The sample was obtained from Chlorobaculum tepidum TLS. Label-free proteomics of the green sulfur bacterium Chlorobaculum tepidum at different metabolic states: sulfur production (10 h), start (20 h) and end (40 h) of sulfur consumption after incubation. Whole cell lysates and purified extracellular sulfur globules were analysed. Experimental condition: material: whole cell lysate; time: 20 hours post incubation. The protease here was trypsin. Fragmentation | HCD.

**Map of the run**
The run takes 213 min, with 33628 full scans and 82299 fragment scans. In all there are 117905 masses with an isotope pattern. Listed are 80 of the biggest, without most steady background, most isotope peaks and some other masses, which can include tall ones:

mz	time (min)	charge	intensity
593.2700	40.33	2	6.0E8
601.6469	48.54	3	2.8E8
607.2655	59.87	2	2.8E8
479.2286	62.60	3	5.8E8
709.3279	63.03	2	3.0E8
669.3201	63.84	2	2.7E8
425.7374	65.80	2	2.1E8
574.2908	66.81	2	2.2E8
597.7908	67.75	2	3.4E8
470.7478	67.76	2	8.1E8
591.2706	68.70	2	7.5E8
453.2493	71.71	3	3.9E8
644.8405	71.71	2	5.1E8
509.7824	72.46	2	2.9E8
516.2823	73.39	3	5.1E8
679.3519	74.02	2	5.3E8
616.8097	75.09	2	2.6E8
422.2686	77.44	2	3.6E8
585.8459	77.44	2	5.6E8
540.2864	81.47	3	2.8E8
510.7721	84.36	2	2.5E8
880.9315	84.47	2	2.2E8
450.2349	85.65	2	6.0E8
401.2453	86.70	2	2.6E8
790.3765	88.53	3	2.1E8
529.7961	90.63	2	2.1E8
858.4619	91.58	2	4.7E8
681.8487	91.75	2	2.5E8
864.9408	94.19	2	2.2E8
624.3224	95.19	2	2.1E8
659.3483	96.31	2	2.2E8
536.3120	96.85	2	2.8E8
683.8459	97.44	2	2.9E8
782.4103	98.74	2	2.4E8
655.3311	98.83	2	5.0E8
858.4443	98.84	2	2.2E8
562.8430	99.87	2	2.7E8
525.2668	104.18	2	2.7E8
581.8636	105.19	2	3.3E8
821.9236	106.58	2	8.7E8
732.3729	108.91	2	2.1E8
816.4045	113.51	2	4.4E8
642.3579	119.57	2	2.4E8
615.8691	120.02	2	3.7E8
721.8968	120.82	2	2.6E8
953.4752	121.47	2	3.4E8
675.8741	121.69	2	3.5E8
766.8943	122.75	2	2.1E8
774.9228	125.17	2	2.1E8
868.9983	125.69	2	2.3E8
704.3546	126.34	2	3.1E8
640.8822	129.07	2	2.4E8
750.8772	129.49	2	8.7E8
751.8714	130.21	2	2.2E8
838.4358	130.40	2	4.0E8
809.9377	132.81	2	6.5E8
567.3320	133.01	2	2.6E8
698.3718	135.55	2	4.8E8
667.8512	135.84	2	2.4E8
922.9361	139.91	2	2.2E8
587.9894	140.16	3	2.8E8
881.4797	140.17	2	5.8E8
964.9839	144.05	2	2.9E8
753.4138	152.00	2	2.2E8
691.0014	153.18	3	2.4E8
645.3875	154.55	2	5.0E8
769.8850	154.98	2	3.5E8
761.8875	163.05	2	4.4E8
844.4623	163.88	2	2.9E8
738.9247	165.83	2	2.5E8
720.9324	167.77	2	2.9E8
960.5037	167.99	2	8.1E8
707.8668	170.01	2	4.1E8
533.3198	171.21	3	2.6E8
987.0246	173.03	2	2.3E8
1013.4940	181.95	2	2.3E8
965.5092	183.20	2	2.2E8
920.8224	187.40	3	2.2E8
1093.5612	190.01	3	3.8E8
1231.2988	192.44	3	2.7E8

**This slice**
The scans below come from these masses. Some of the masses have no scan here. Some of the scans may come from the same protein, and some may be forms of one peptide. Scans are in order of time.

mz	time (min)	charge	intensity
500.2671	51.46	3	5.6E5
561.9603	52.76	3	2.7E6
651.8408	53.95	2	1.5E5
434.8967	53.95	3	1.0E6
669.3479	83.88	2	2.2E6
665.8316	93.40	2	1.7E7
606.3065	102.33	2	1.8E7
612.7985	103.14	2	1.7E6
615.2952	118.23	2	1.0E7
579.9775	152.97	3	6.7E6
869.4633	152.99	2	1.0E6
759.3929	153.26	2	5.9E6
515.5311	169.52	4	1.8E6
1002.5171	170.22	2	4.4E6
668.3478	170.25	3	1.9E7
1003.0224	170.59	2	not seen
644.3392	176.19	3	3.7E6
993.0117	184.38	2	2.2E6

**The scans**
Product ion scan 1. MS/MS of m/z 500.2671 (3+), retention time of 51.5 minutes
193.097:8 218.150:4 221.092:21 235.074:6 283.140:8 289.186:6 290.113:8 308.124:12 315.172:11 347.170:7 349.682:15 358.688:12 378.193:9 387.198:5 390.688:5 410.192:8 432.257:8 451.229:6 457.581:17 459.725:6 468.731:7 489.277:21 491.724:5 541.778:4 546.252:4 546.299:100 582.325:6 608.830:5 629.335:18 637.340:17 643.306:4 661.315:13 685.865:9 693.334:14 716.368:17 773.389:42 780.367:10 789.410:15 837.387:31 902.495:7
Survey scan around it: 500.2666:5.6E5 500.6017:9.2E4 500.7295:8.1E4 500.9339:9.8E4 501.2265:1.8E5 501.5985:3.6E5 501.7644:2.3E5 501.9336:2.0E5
Ions assigned:
y2 +AK 218.150
y3 +A 289.186
y6 +EQD 661.315
y7 +K 789.410
y8 +I 902.495
y12^2 608.830
y13^2 +G 637.340
y14^2 +P 685.865
y14^3 457.581
b4 283.140
y6-H2O 643.306
First choice: GAPGGASVIKEQDAAK
Est. probability: 0.99
From: Photosystem P840 reaction center, large subunit (CT2020, Q8KAY0)

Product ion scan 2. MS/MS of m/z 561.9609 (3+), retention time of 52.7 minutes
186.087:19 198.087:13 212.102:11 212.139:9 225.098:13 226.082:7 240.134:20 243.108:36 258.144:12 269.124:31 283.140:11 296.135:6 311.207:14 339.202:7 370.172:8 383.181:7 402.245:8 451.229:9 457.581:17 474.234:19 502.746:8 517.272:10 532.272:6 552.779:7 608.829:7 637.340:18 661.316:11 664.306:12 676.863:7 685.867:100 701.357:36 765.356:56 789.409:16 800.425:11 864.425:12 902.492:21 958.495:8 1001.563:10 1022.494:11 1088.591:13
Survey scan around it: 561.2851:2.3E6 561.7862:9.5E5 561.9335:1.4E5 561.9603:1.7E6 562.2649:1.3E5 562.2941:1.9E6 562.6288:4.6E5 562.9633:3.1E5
Against scan 1, the neutral mass is about 185.08 Da heavier. Shared peaks include that scan's y6, y7, y8, y12^2, y13^2 and y14^2.
Ions assigned:
y5 532.272
y6 +E 661.316
y7 +K 789.409
y8 +I 902.492
y9 +V 1001.563
y10 +S 1088.591
y12^2 +GA 608.829
y13^2 +G 637.340
y14^2 +P 685.867
b2 +AN 186.087
b3 +G 243.108
y14-H2O^2 676.863
b3-H2O 225.098
b3-NH3 226.082
b4-H2O 296.135
b10-NH3 765.356
int. PGG 212.102
int. GAPG 283.140
int. PGGAS 370.172
First choice: ANGAPGGASVIKEQDAAK
Est. probability: 0.99
From: Photosystem P840 reaction center, large subunit (CT2020, Q8KAY0)
Likely also present: VGTVTM(ox)DQVR (2+), giving b3 258.144, y3 402.245, y4 517.272, y5 664.306, y7 864.425, y9 1022.494

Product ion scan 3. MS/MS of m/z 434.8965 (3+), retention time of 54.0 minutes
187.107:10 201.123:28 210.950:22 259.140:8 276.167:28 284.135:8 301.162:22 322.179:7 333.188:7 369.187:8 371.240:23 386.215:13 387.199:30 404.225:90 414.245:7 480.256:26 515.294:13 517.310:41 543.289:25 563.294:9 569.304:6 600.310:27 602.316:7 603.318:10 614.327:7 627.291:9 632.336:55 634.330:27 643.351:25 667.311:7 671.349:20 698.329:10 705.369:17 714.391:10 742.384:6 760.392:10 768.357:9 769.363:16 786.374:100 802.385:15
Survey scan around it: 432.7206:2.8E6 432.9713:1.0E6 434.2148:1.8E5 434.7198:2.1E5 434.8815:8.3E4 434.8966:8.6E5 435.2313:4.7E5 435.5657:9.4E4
Ions assigned:
y2 +TR 276.167
y3 +Q 404.225
y4 +I 517.310
y5 +D 632.336
y7 +GA 760.392
b3 +GSR 301.162
b4 +L 414.245
b5 +E 543.289
b6 +G 600.310
b7 +A 671.349
b8 +D 786.374
y2-NH3 259.140
y3-H2O 386.215
y3-NH3 387.199
y5-H2O 614.327
y7-H2O 742.384
b3-NH3 284.135
b8-H2O 768.357
a5 515.294
a7 643.351
First choice: GSRLEGADIQTR
Est. probability: 0.99
From: Photosystem P840 reaction center, large subunit (CT2020, Q8KAY0)
Likely also present: VAAM(ox)FSAR (2+), giving y3 333.188, y4 480.256, y5 627.291, y6 698.329, y7 769.363

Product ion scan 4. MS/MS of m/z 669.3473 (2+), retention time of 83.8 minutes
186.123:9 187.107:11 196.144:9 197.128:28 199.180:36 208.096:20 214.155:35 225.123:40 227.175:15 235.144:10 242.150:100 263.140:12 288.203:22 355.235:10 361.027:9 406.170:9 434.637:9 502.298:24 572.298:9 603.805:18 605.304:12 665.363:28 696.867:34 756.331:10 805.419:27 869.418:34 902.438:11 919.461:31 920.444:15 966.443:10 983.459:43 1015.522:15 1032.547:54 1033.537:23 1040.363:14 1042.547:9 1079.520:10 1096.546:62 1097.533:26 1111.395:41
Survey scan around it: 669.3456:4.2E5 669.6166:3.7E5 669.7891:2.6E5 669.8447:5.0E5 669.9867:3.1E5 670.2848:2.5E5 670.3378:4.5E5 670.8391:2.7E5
Ions assigned:
y4 502.298
y5 +Y 665.363
y7 +GM(ox) 869.418
y8 +N 983.459
y9 +L 1096.546
b2 +IQ 242.150
b3 +L 355.235
y7-CH4SO 805.419
y8-CH4SO 919.461
y8-NH3 966.443
y9-CH4SO 1032.547
y9-NH3 1079.520
b2-NH3 225.123
a2 214.155
int. YNQ 406.170
First choice: IQLNGM(ox)YNQIK
Est. probability: 0.99
From: Photosystem P840 reaction center, large subunit (CT2020, Q8KAY0)

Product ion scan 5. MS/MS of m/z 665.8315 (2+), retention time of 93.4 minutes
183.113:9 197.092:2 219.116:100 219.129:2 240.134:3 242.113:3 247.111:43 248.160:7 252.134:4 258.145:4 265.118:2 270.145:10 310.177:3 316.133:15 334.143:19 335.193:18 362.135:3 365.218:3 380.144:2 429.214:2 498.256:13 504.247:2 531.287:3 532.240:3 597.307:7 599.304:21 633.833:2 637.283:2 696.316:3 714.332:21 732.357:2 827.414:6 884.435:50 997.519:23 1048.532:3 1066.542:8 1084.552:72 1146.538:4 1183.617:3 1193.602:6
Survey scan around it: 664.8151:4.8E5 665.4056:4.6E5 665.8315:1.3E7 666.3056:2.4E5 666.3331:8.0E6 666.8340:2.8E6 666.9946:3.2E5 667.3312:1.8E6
Ions assigned:
y2 +TK 248.160
y3 +S 335.193
y4 +Y 498.256
y5 +T 599.304
y6 +D 714.332
y7 +I 827.414
y8 +G 884.435
y9 +L 997.519
y10 +S 1084.552
y11 +V 1183.617
b2 +M(ox)V 247.111
b3 +S 334.143
b5 +LG 504.247
b7 +ID 732.357
y6-H2O 696.316
y10-H2O 1066.542
b2-CH4SO 183.113
b3-CH4SO 270.145
b3-H2O 316.133
b4-H2O 429.214
a2 219.116
p-CH4SO^2 633.833
int. SLG-H2O 240.134
int. SLG 258.145
int. TY 265.118
int. DTY-H2O 362.135
int. DTY 380.144
First choice: M(ox)VSLGIDTYSTK
Est. probability: 0.99
From: Photosystem P840 reaction center, large subunit (CT2020, Q8KAY0)

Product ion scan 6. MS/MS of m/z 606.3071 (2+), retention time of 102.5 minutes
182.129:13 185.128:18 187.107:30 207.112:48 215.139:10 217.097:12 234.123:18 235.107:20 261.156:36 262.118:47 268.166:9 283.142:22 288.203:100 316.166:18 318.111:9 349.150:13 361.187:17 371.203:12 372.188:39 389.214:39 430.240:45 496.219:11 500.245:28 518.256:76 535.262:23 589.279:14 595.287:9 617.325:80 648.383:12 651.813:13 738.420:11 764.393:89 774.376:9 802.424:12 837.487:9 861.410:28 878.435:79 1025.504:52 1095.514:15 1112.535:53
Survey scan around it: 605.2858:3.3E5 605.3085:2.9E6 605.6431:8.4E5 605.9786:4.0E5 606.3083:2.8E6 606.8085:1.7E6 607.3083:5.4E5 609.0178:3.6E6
Ions assigned:
y3 +GGK 261.156
y4 +Q 389.214
y5 +E 518.256
y6 +V 617.325
y7 +F 764.393
y8 +N 878.435
y9 +F 1025.504
y10 +S 1112.535
b2 +VS 187.107
b5 +FNF 595.287
y4-H2O 371.203
y4-NH3 372.188
y5-H2O 500.245
y8-NH3 861.410
y10-NH3 1095.514
b3-H2O 316.166
int. SF-CO 207.112
int. SF-H2O 217.097
int. FN-CO 234.123
int. SF 235.107
int. FN 262.118
int. SFN 349.150
int. NFV 361.187
int. SFNF 496.219
First choice: VSFNFVEQGGK
Est. probability: 0.99
From: Photosystem P840 reaction center, large subunit (CT2020, Q8KAY0)

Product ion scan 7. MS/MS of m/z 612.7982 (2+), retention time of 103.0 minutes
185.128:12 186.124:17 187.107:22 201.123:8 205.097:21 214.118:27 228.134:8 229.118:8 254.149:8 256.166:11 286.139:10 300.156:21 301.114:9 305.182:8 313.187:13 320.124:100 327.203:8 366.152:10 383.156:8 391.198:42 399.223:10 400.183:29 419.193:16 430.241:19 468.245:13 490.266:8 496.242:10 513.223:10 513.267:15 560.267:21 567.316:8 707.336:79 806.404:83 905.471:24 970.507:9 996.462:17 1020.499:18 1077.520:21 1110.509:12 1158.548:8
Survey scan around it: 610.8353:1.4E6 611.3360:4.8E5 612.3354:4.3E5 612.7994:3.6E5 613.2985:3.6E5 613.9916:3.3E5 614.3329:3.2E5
Ions assigned:
y3 +SAK 305.182
y6 +N(-nh3)GT 560.267
y7 +F 707.336
y8 +V 806.404
y9 +V 905.471
y10 +D 1020.499
y11 +G 1077.520
b2 +FG 205.097
b3 +D 320.124
b4 +V 419.193
y2-NH3 201.123
a4 391.198
First choice: FGDVVFN(-nh3)GTSAK
Est. probability: 0.70
From: Photosystem P840 reaction center, large subunit (CT2020, Q8KAY0), if the peptide is right

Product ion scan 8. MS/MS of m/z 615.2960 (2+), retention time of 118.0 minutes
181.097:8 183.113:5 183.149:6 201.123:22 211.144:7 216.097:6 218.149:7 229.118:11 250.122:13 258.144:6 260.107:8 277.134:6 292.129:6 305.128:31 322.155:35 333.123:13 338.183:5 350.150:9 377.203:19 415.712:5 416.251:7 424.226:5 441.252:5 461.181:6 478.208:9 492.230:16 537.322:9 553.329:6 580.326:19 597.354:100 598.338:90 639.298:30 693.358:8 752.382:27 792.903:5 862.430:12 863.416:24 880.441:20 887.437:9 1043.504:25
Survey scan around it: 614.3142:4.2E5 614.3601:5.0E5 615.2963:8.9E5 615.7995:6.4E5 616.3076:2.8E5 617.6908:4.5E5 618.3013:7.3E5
Ions assigned:
y3 +TEK 377.203
y4 +D 492.230
y5 +F 639.298
y6 +I 752.382
y7 +Q 880.441
y8 +Y 1043.504
b2 +WY 350.150
b3 +Q 478.208
y2-H2O 258.144
y7-H2O 862.430
y7-NH3 863.416
b3-NH3 461.181
a2 322.155
First choice: WYQIFDTEK
Est. probability: 0.99
From: Photosystem P840 reaction center, large subunit (CT2020, Q8KAY0)

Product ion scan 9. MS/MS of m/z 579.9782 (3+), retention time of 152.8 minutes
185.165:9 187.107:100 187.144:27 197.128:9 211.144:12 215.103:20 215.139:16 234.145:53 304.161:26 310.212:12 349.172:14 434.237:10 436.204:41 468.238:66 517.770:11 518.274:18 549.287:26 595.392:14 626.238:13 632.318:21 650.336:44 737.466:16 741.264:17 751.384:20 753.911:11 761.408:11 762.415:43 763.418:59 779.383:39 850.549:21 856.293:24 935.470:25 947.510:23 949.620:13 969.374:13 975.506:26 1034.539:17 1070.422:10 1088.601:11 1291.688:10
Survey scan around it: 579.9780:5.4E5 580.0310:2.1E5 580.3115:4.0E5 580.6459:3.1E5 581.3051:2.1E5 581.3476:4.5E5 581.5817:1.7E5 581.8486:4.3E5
Ions assigned:
y2 +SK 234.145
y3 +D 349.172
y4 +S 436.204
y5 +I 549.287
y6 +T 650.336
y7 +L 763.418
y13^2 762.415
b2 +DV 215.103
b5 +NFR 632.318
b6 +F 779.383
b8 +PV 975.506
a2 187.107
a6 751.384
a8 947.510
int. LT-CO 187.144
int. PV 197.128
int. LT 215.139
int. PVL 310.212
First choice: DVNFRFPVLTISDSK
Est. probability: 0.99
From: Photosystem P840 reaction center, large subunit (CT2020, Q8KAY0)

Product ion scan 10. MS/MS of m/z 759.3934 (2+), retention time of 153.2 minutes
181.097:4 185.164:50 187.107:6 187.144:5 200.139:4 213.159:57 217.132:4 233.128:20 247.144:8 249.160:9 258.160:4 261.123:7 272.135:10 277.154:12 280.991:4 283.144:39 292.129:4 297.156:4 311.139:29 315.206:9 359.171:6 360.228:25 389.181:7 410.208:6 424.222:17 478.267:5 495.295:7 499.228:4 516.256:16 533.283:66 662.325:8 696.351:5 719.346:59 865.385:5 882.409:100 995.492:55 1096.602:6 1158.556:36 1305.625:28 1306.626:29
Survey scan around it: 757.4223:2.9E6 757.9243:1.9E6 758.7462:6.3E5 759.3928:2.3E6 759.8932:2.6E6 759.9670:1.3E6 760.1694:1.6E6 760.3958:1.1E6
Ions assigned:
y4 533.283
y5 +E 662.325
y6 +G 719.346
y7 +Y 882.409
y8 +L 995.492
y9 +Y 1158.556
y10 +F 1305.625
b2 +LV 213.159
b3 +F 360.228
y2-NH3 272.135
y4-NH3 516.256
y7-NH3 865.385
a2 185.164
int. VF 247.144
int. YL-CO 249.160
int. YL 277.154
int. FY-CO 283.144
int. FY 311.139
int. PFN 359.171
int. VFY 410.208
int. FYL 424.222
y10 13C 1306.626
First choice: LVFYLYGEPFNR
Est. probability: 0.99
From: Photosystem P840 reaction center, large subunit (CT2020, Q8KAY0)

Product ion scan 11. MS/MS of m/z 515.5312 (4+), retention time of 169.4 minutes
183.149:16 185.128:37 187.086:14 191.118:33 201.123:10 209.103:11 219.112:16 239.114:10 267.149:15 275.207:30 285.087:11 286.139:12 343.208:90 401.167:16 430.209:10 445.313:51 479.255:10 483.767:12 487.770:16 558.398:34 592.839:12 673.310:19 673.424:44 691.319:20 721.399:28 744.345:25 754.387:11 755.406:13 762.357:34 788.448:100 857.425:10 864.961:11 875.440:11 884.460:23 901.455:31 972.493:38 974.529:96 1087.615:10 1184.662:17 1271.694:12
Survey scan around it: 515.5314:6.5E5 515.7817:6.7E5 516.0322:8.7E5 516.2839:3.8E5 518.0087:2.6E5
Ions assigned:
y2 +KK 275.207
y4 +GL 445.313
y5 +L 558.398
y6 +D 673.424
y7 +D 788.448
y8 +W 974.529
y8^2 487.770
y9 +L 1087.615
y10 +P 1184.662
y10^2 592.839
y11 +S 1271.694
y13^2 +HT 755.406
b2 +IA 185.128
b8 875.440
b9 +P 972.493
y8-NH3^2 479.255
b8-H2O 857.425
int. AF-CO 191.118
int. AH 209.103
int. AF 219.112
int. HT 239.114
int. TSP 286.139
int. DDLG 401.167
First choice: IAFFAHTSPLWDDLGLKK
Est. probability: 0.99
From: Photosystem P840 reaction center, large subunit (CT2020, Q8KAY0)

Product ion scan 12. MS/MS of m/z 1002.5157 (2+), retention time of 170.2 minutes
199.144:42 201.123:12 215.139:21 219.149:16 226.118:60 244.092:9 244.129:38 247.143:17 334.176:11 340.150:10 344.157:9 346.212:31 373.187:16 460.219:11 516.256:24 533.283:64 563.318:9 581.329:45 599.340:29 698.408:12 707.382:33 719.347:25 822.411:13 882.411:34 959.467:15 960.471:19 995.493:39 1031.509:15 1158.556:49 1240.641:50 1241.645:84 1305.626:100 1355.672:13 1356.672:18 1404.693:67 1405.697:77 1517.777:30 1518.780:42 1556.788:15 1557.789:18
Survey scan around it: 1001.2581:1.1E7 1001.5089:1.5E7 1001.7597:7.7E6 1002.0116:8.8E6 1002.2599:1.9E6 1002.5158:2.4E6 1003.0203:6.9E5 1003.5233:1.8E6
Ions assigned:
y4 533.283
y6 +GE 719.347
y7 +Y 882.411
y8 +L 995.493
y9 +Y 1158.556
y10 +F 1305.626
y11 +V 1404.693
y12 +L 1517.777
b5 599.340
b6 +V 698.408
y4-NH3 516.256
b3-H2O 340.150
b5-H2O 581.329
a2 215.139
int. VF-CO 219.149
int. DK 244.129
int. VF 247.143
int. LYG 334.176
y11 13C 1405.697
y12 13C 1518.780
First choice: ELDKLVFYLYGEPFNR as its M+1 isotope
Est. probability: 0.99
From: Photosystem P840 reaction center, large subunit (CT2020, Q8KAY0)

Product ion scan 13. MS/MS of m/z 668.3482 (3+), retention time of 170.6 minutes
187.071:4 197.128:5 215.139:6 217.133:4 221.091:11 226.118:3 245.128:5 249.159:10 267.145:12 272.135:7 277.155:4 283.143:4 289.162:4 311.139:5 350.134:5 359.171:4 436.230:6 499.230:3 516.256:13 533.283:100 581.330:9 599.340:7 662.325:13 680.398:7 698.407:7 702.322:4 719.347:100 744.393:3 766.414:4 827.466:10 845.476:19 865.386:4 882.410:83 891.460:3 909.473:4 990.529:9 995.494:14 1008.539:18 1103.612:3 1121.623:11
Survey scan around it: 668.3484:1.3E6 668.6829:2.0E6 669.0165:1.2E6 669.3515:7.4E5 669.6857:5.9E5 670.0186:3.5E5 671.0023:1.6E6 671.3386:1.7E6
Compared with scan 10, the neutral mass is about 485.25 Da heavier. Recurring here: that scan's y4, y5, y6, y7 and y8. Shifted by that mass: scan 10's b2 to 698.407 (b6 here), b3 to 845.476 (b7 here).
Ions assigned:
y2 +NR 289.162
y3 +F 436.230
y4 +P 533.283
y4^2 267.145
y5 +E 662.325
y6 +G 719.347
y7 +Y 882.410
y8 +L 995.494
b5 599.340
b6 +V 698.407
b7 +F 845.476
b8 +Y 1008.539
b9 +L 1121.623
y2-NH3 272.135
y4-NH3 516.256
y6-NH3 702.322
y7-NH3 865.386
b5-H2O 581.330
b6-H2O 680.398
b7-H2O 827.466
b8-H2O 990.529
b9-H2O 1103.612
a2 215.139
int. GE 187.071
int. PF-CO 217.133
int. YG 221.091
int. PF 245.128
int. YL-CO 249.159
int. YL 277.155
int. FY-CO 283.143
int. FY 311.139
int. YGE 350.134
int. PFN 359.171
First choice: ELDKLVFYLYGEPFNR
Est. probability: 0.99
From: Photosystem P840 reaction center, large subunit (CT2020, Q8KAY0)

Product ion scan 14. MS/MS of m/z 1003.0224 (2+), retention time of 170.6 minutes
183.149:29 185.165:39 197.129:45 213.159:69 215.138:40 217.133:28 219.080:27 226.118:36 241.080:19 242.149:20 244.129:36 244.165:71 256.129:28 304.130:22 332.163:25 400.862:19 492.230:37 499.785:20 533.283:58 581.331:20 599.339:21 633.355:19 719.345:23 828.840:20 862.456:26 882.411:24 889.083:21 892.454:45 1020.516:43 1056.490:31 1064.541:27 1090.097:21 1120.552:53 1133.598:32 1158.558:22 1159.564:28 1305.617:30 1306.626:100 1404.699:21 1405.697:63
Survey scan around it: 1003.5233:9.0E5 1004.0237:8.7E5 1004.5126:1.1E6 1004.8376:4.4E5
Ions assigned:
y4 533.283
y6 +GE 719.345
y7 +Y 882.411
y9 +YL 1158.558
y10 +F 1305.617
y11 +V 1404.699
b5 599.339
b5-H2O 581.331
a2 215.138
y9 13C 1159.564
y10 13C 1306.626
y11 13C 1405.697
First choice: ELDKLVFYLYGEPFNR as its M+2 isotope
Est. probability: 0.90
From: Photosystem P840 reaction center, large subunit (CT2020, Q8KAY0)

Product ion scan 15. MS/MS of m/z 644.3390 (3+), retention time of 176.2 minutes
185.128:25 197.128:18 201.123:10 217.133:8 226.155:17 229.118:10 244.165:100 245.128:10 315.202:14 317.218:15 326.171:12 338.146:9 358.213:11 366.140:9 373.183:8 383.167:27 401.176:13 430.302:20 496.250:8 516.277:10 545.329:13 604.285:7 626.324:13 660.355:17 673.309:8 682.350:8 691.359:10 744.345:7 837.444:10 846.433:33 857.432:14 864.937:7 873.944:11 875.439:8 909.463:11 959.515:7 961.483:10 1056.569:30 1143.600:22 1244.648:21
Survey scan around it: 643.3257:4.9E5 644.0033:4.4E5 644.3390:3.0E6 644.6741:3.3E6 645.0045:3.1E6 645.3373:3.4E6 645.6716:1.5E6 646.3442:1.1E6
Compared with scan 11, the neutral mass is about 128.10 Da lighter. Recurring here: scan 11's b2 and b8. Shifted by that mass: that scan's y4 to 317.218 (y3 here), y5 to 430.302 (y4 here), y6 to 545.329 (y5 here), y7 to 660.355 (y6 here), y8 to 846.433 (y7 here).
Ions assigned:
y3 +GLK 317.218
y4 +L 430.302
y5 +D 545.329
y6 +D 660.355
y7 +W 846.433
y8 +L 959.515
y9 +P 1056.569
y10 +S 1143.600
y11 +T 1244.648
y12^2 +H 691.359
y15^2 +FFA 873.944
y16^2 +A 909.463
b2 +IA 185.128
b8 875.439
y12-H2O^2 682.350
y15-H2O^2 864.937
b8-H2O 857.432
int. DL-CO 201.123
int. DL 229.118
First choice: IAFFAHTSPLWDDLGLK
Est. probability: 0.99
From: Photosystem P840 reaction center, large subunit (CT2020, Q8KAY0)

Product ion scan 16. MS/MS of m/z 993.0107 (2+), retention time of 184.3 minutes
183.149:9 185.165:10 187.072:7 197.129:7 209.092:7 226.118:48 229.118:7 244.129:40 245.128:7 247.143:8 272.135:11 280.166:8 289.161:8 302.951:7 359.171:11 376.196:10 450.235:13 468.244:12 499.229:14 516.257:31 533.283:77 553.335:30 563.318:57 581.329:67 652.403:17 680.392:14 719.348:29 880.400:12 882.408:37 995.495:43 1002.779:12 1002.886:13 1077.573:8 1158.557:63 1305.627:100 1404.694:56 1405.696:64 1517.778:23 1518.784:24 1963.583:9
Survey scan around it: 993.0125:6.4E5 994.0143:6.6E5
Compared with scan 13, the neutral mass is about 18.02 Da lighter. Shared peaks include scan 13's y2, y4, y6, y7 and y8. Moved by the same mass: that scan's b5 to 581.329, b6 to 680.392.
Ions assigned:
y2 +NR 289.161
y4 +PF 533.283
y6 +GE 719.348
y7 +Y 882.408
y8 +L 995.495
y9 +Y 1158.557
y10 +F 1305.627
y11 +V 1404.694
y12 +L 1517.778
b4 468.244
b5 +L 581.329
b6 +V 680.392
y2-NH3 272.135
y4-NH3 516.257
b4-H2O 450.235
b5-H2O 563.318
a2 197.129
a5 553.335
a6 652.403
int. GE 187.072
int. LD 229.118
int. DK 244.129
int. PF 245.128
int. VF 247.143
int. PFN 359.171
y11 13C 1405.696
y12 13C 1518.784
First choice: (pyro)-ELDKLVFYLYGEPFNR
Est. probability: 0.70
From: Photosystem P840 reaction center, large subunit (CT2020, Q8KAY0), if the peptide is right

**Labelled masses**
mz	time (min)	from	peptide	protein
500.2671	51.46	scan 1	GAPGGASVIKEQDAAK	Photosystem P840 reaction center, large subunit (Q8KAY0)
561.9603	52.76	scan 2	ANGAPGGASVIKEQDAAK	Photosystem P840 reaction center, large subunit (Q8KAY0)
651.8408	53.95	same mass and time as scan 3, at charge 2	GSRLEGADIQTR	Photosystem P840 reaction center, large subunit (Q8KAY0)
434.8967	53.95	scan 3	GSRLEGADIQTR	Photosystem P840 reaction center, large subunit (Q8KAY0)
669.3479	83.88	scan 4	IQLNGM(ox)YNQIK	Photosystem P840 reaction center, large subunit (Q8KAY0)
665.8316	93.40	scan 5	M(ox)VSLGIDTYSTK	Photosystem P840 reaction center, large subunit (Q8KAY0)
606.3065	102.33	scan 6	VSFNFVEQGGK	Photosystem P840 reaction center, large subunit (Q8KAY0)
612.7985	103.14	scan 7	FGDVVFN(-nh3)GTSAK (uncertain)	Photosystem P840 reaction center, large subunit (Q8KAY0), if the peptide is right
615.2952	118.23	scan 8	WYQIFDTEK	Photosystem P840 reaction center, large subunit (Q8KAY0)
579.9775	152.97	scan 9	DVNFRFPVLTISDSK	Photosystem P840 reaction center, large subunit (Q8KAY0)
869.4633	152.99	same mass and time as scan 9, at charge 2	DVNFRFPVLTISDSK	Photosystem P840 reaction center, large subunit (Q8KAY0)
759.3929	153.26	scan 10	LVFYLYGEPFNR	Photosystem P840 reaction center, large subunit (Q8KAY0)
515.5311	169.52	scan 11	IAFFAHTSPLWDDLGLKK	Photosystem P840 reaction center, large subunit (Q8KAY0)
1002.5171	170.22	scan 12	ELDKLVFYLYGEPFNR as its M+1 isotope	Photosystem P840 reaction center, large subunit (Q8KAY0)
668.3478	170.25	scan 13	ELDKLVFYLYGEPFNR	Photosystem P840 reaction center, large subunit (Q8KAY0)
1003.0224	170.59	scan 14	ELDKLVFYLYGEPFNR as its M+2 isotope	Photosystem P840 reaction center, large subunit (Q8KAY0)
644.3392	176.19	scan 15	IAFFAHTSPLWDDLGLK	Photosystem P840 reaction center, large subunit (Q8KAY0)
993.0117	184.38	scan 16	(pyro)-ELDKLVFYLYGEPFNR (uncertain)	Photosystem P840 reaction center, large subunit (Q8KAY0), if the peptide is right

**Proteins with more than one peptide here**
- Scans 1, 2, 3, 4, 5, 6, 8, 9, 10, 11, 12, 13, 14 and 15: 12 peptides of Photosystem P840 reaction center, large subunit (CT2020, Q8KAY0). These scans cover residues 28-45, 61-69, 121-132, 312-338, 398-408, 503-520, 636-647 and 660-674 of its 731 residues. Scans 7 and 16 may belong here too.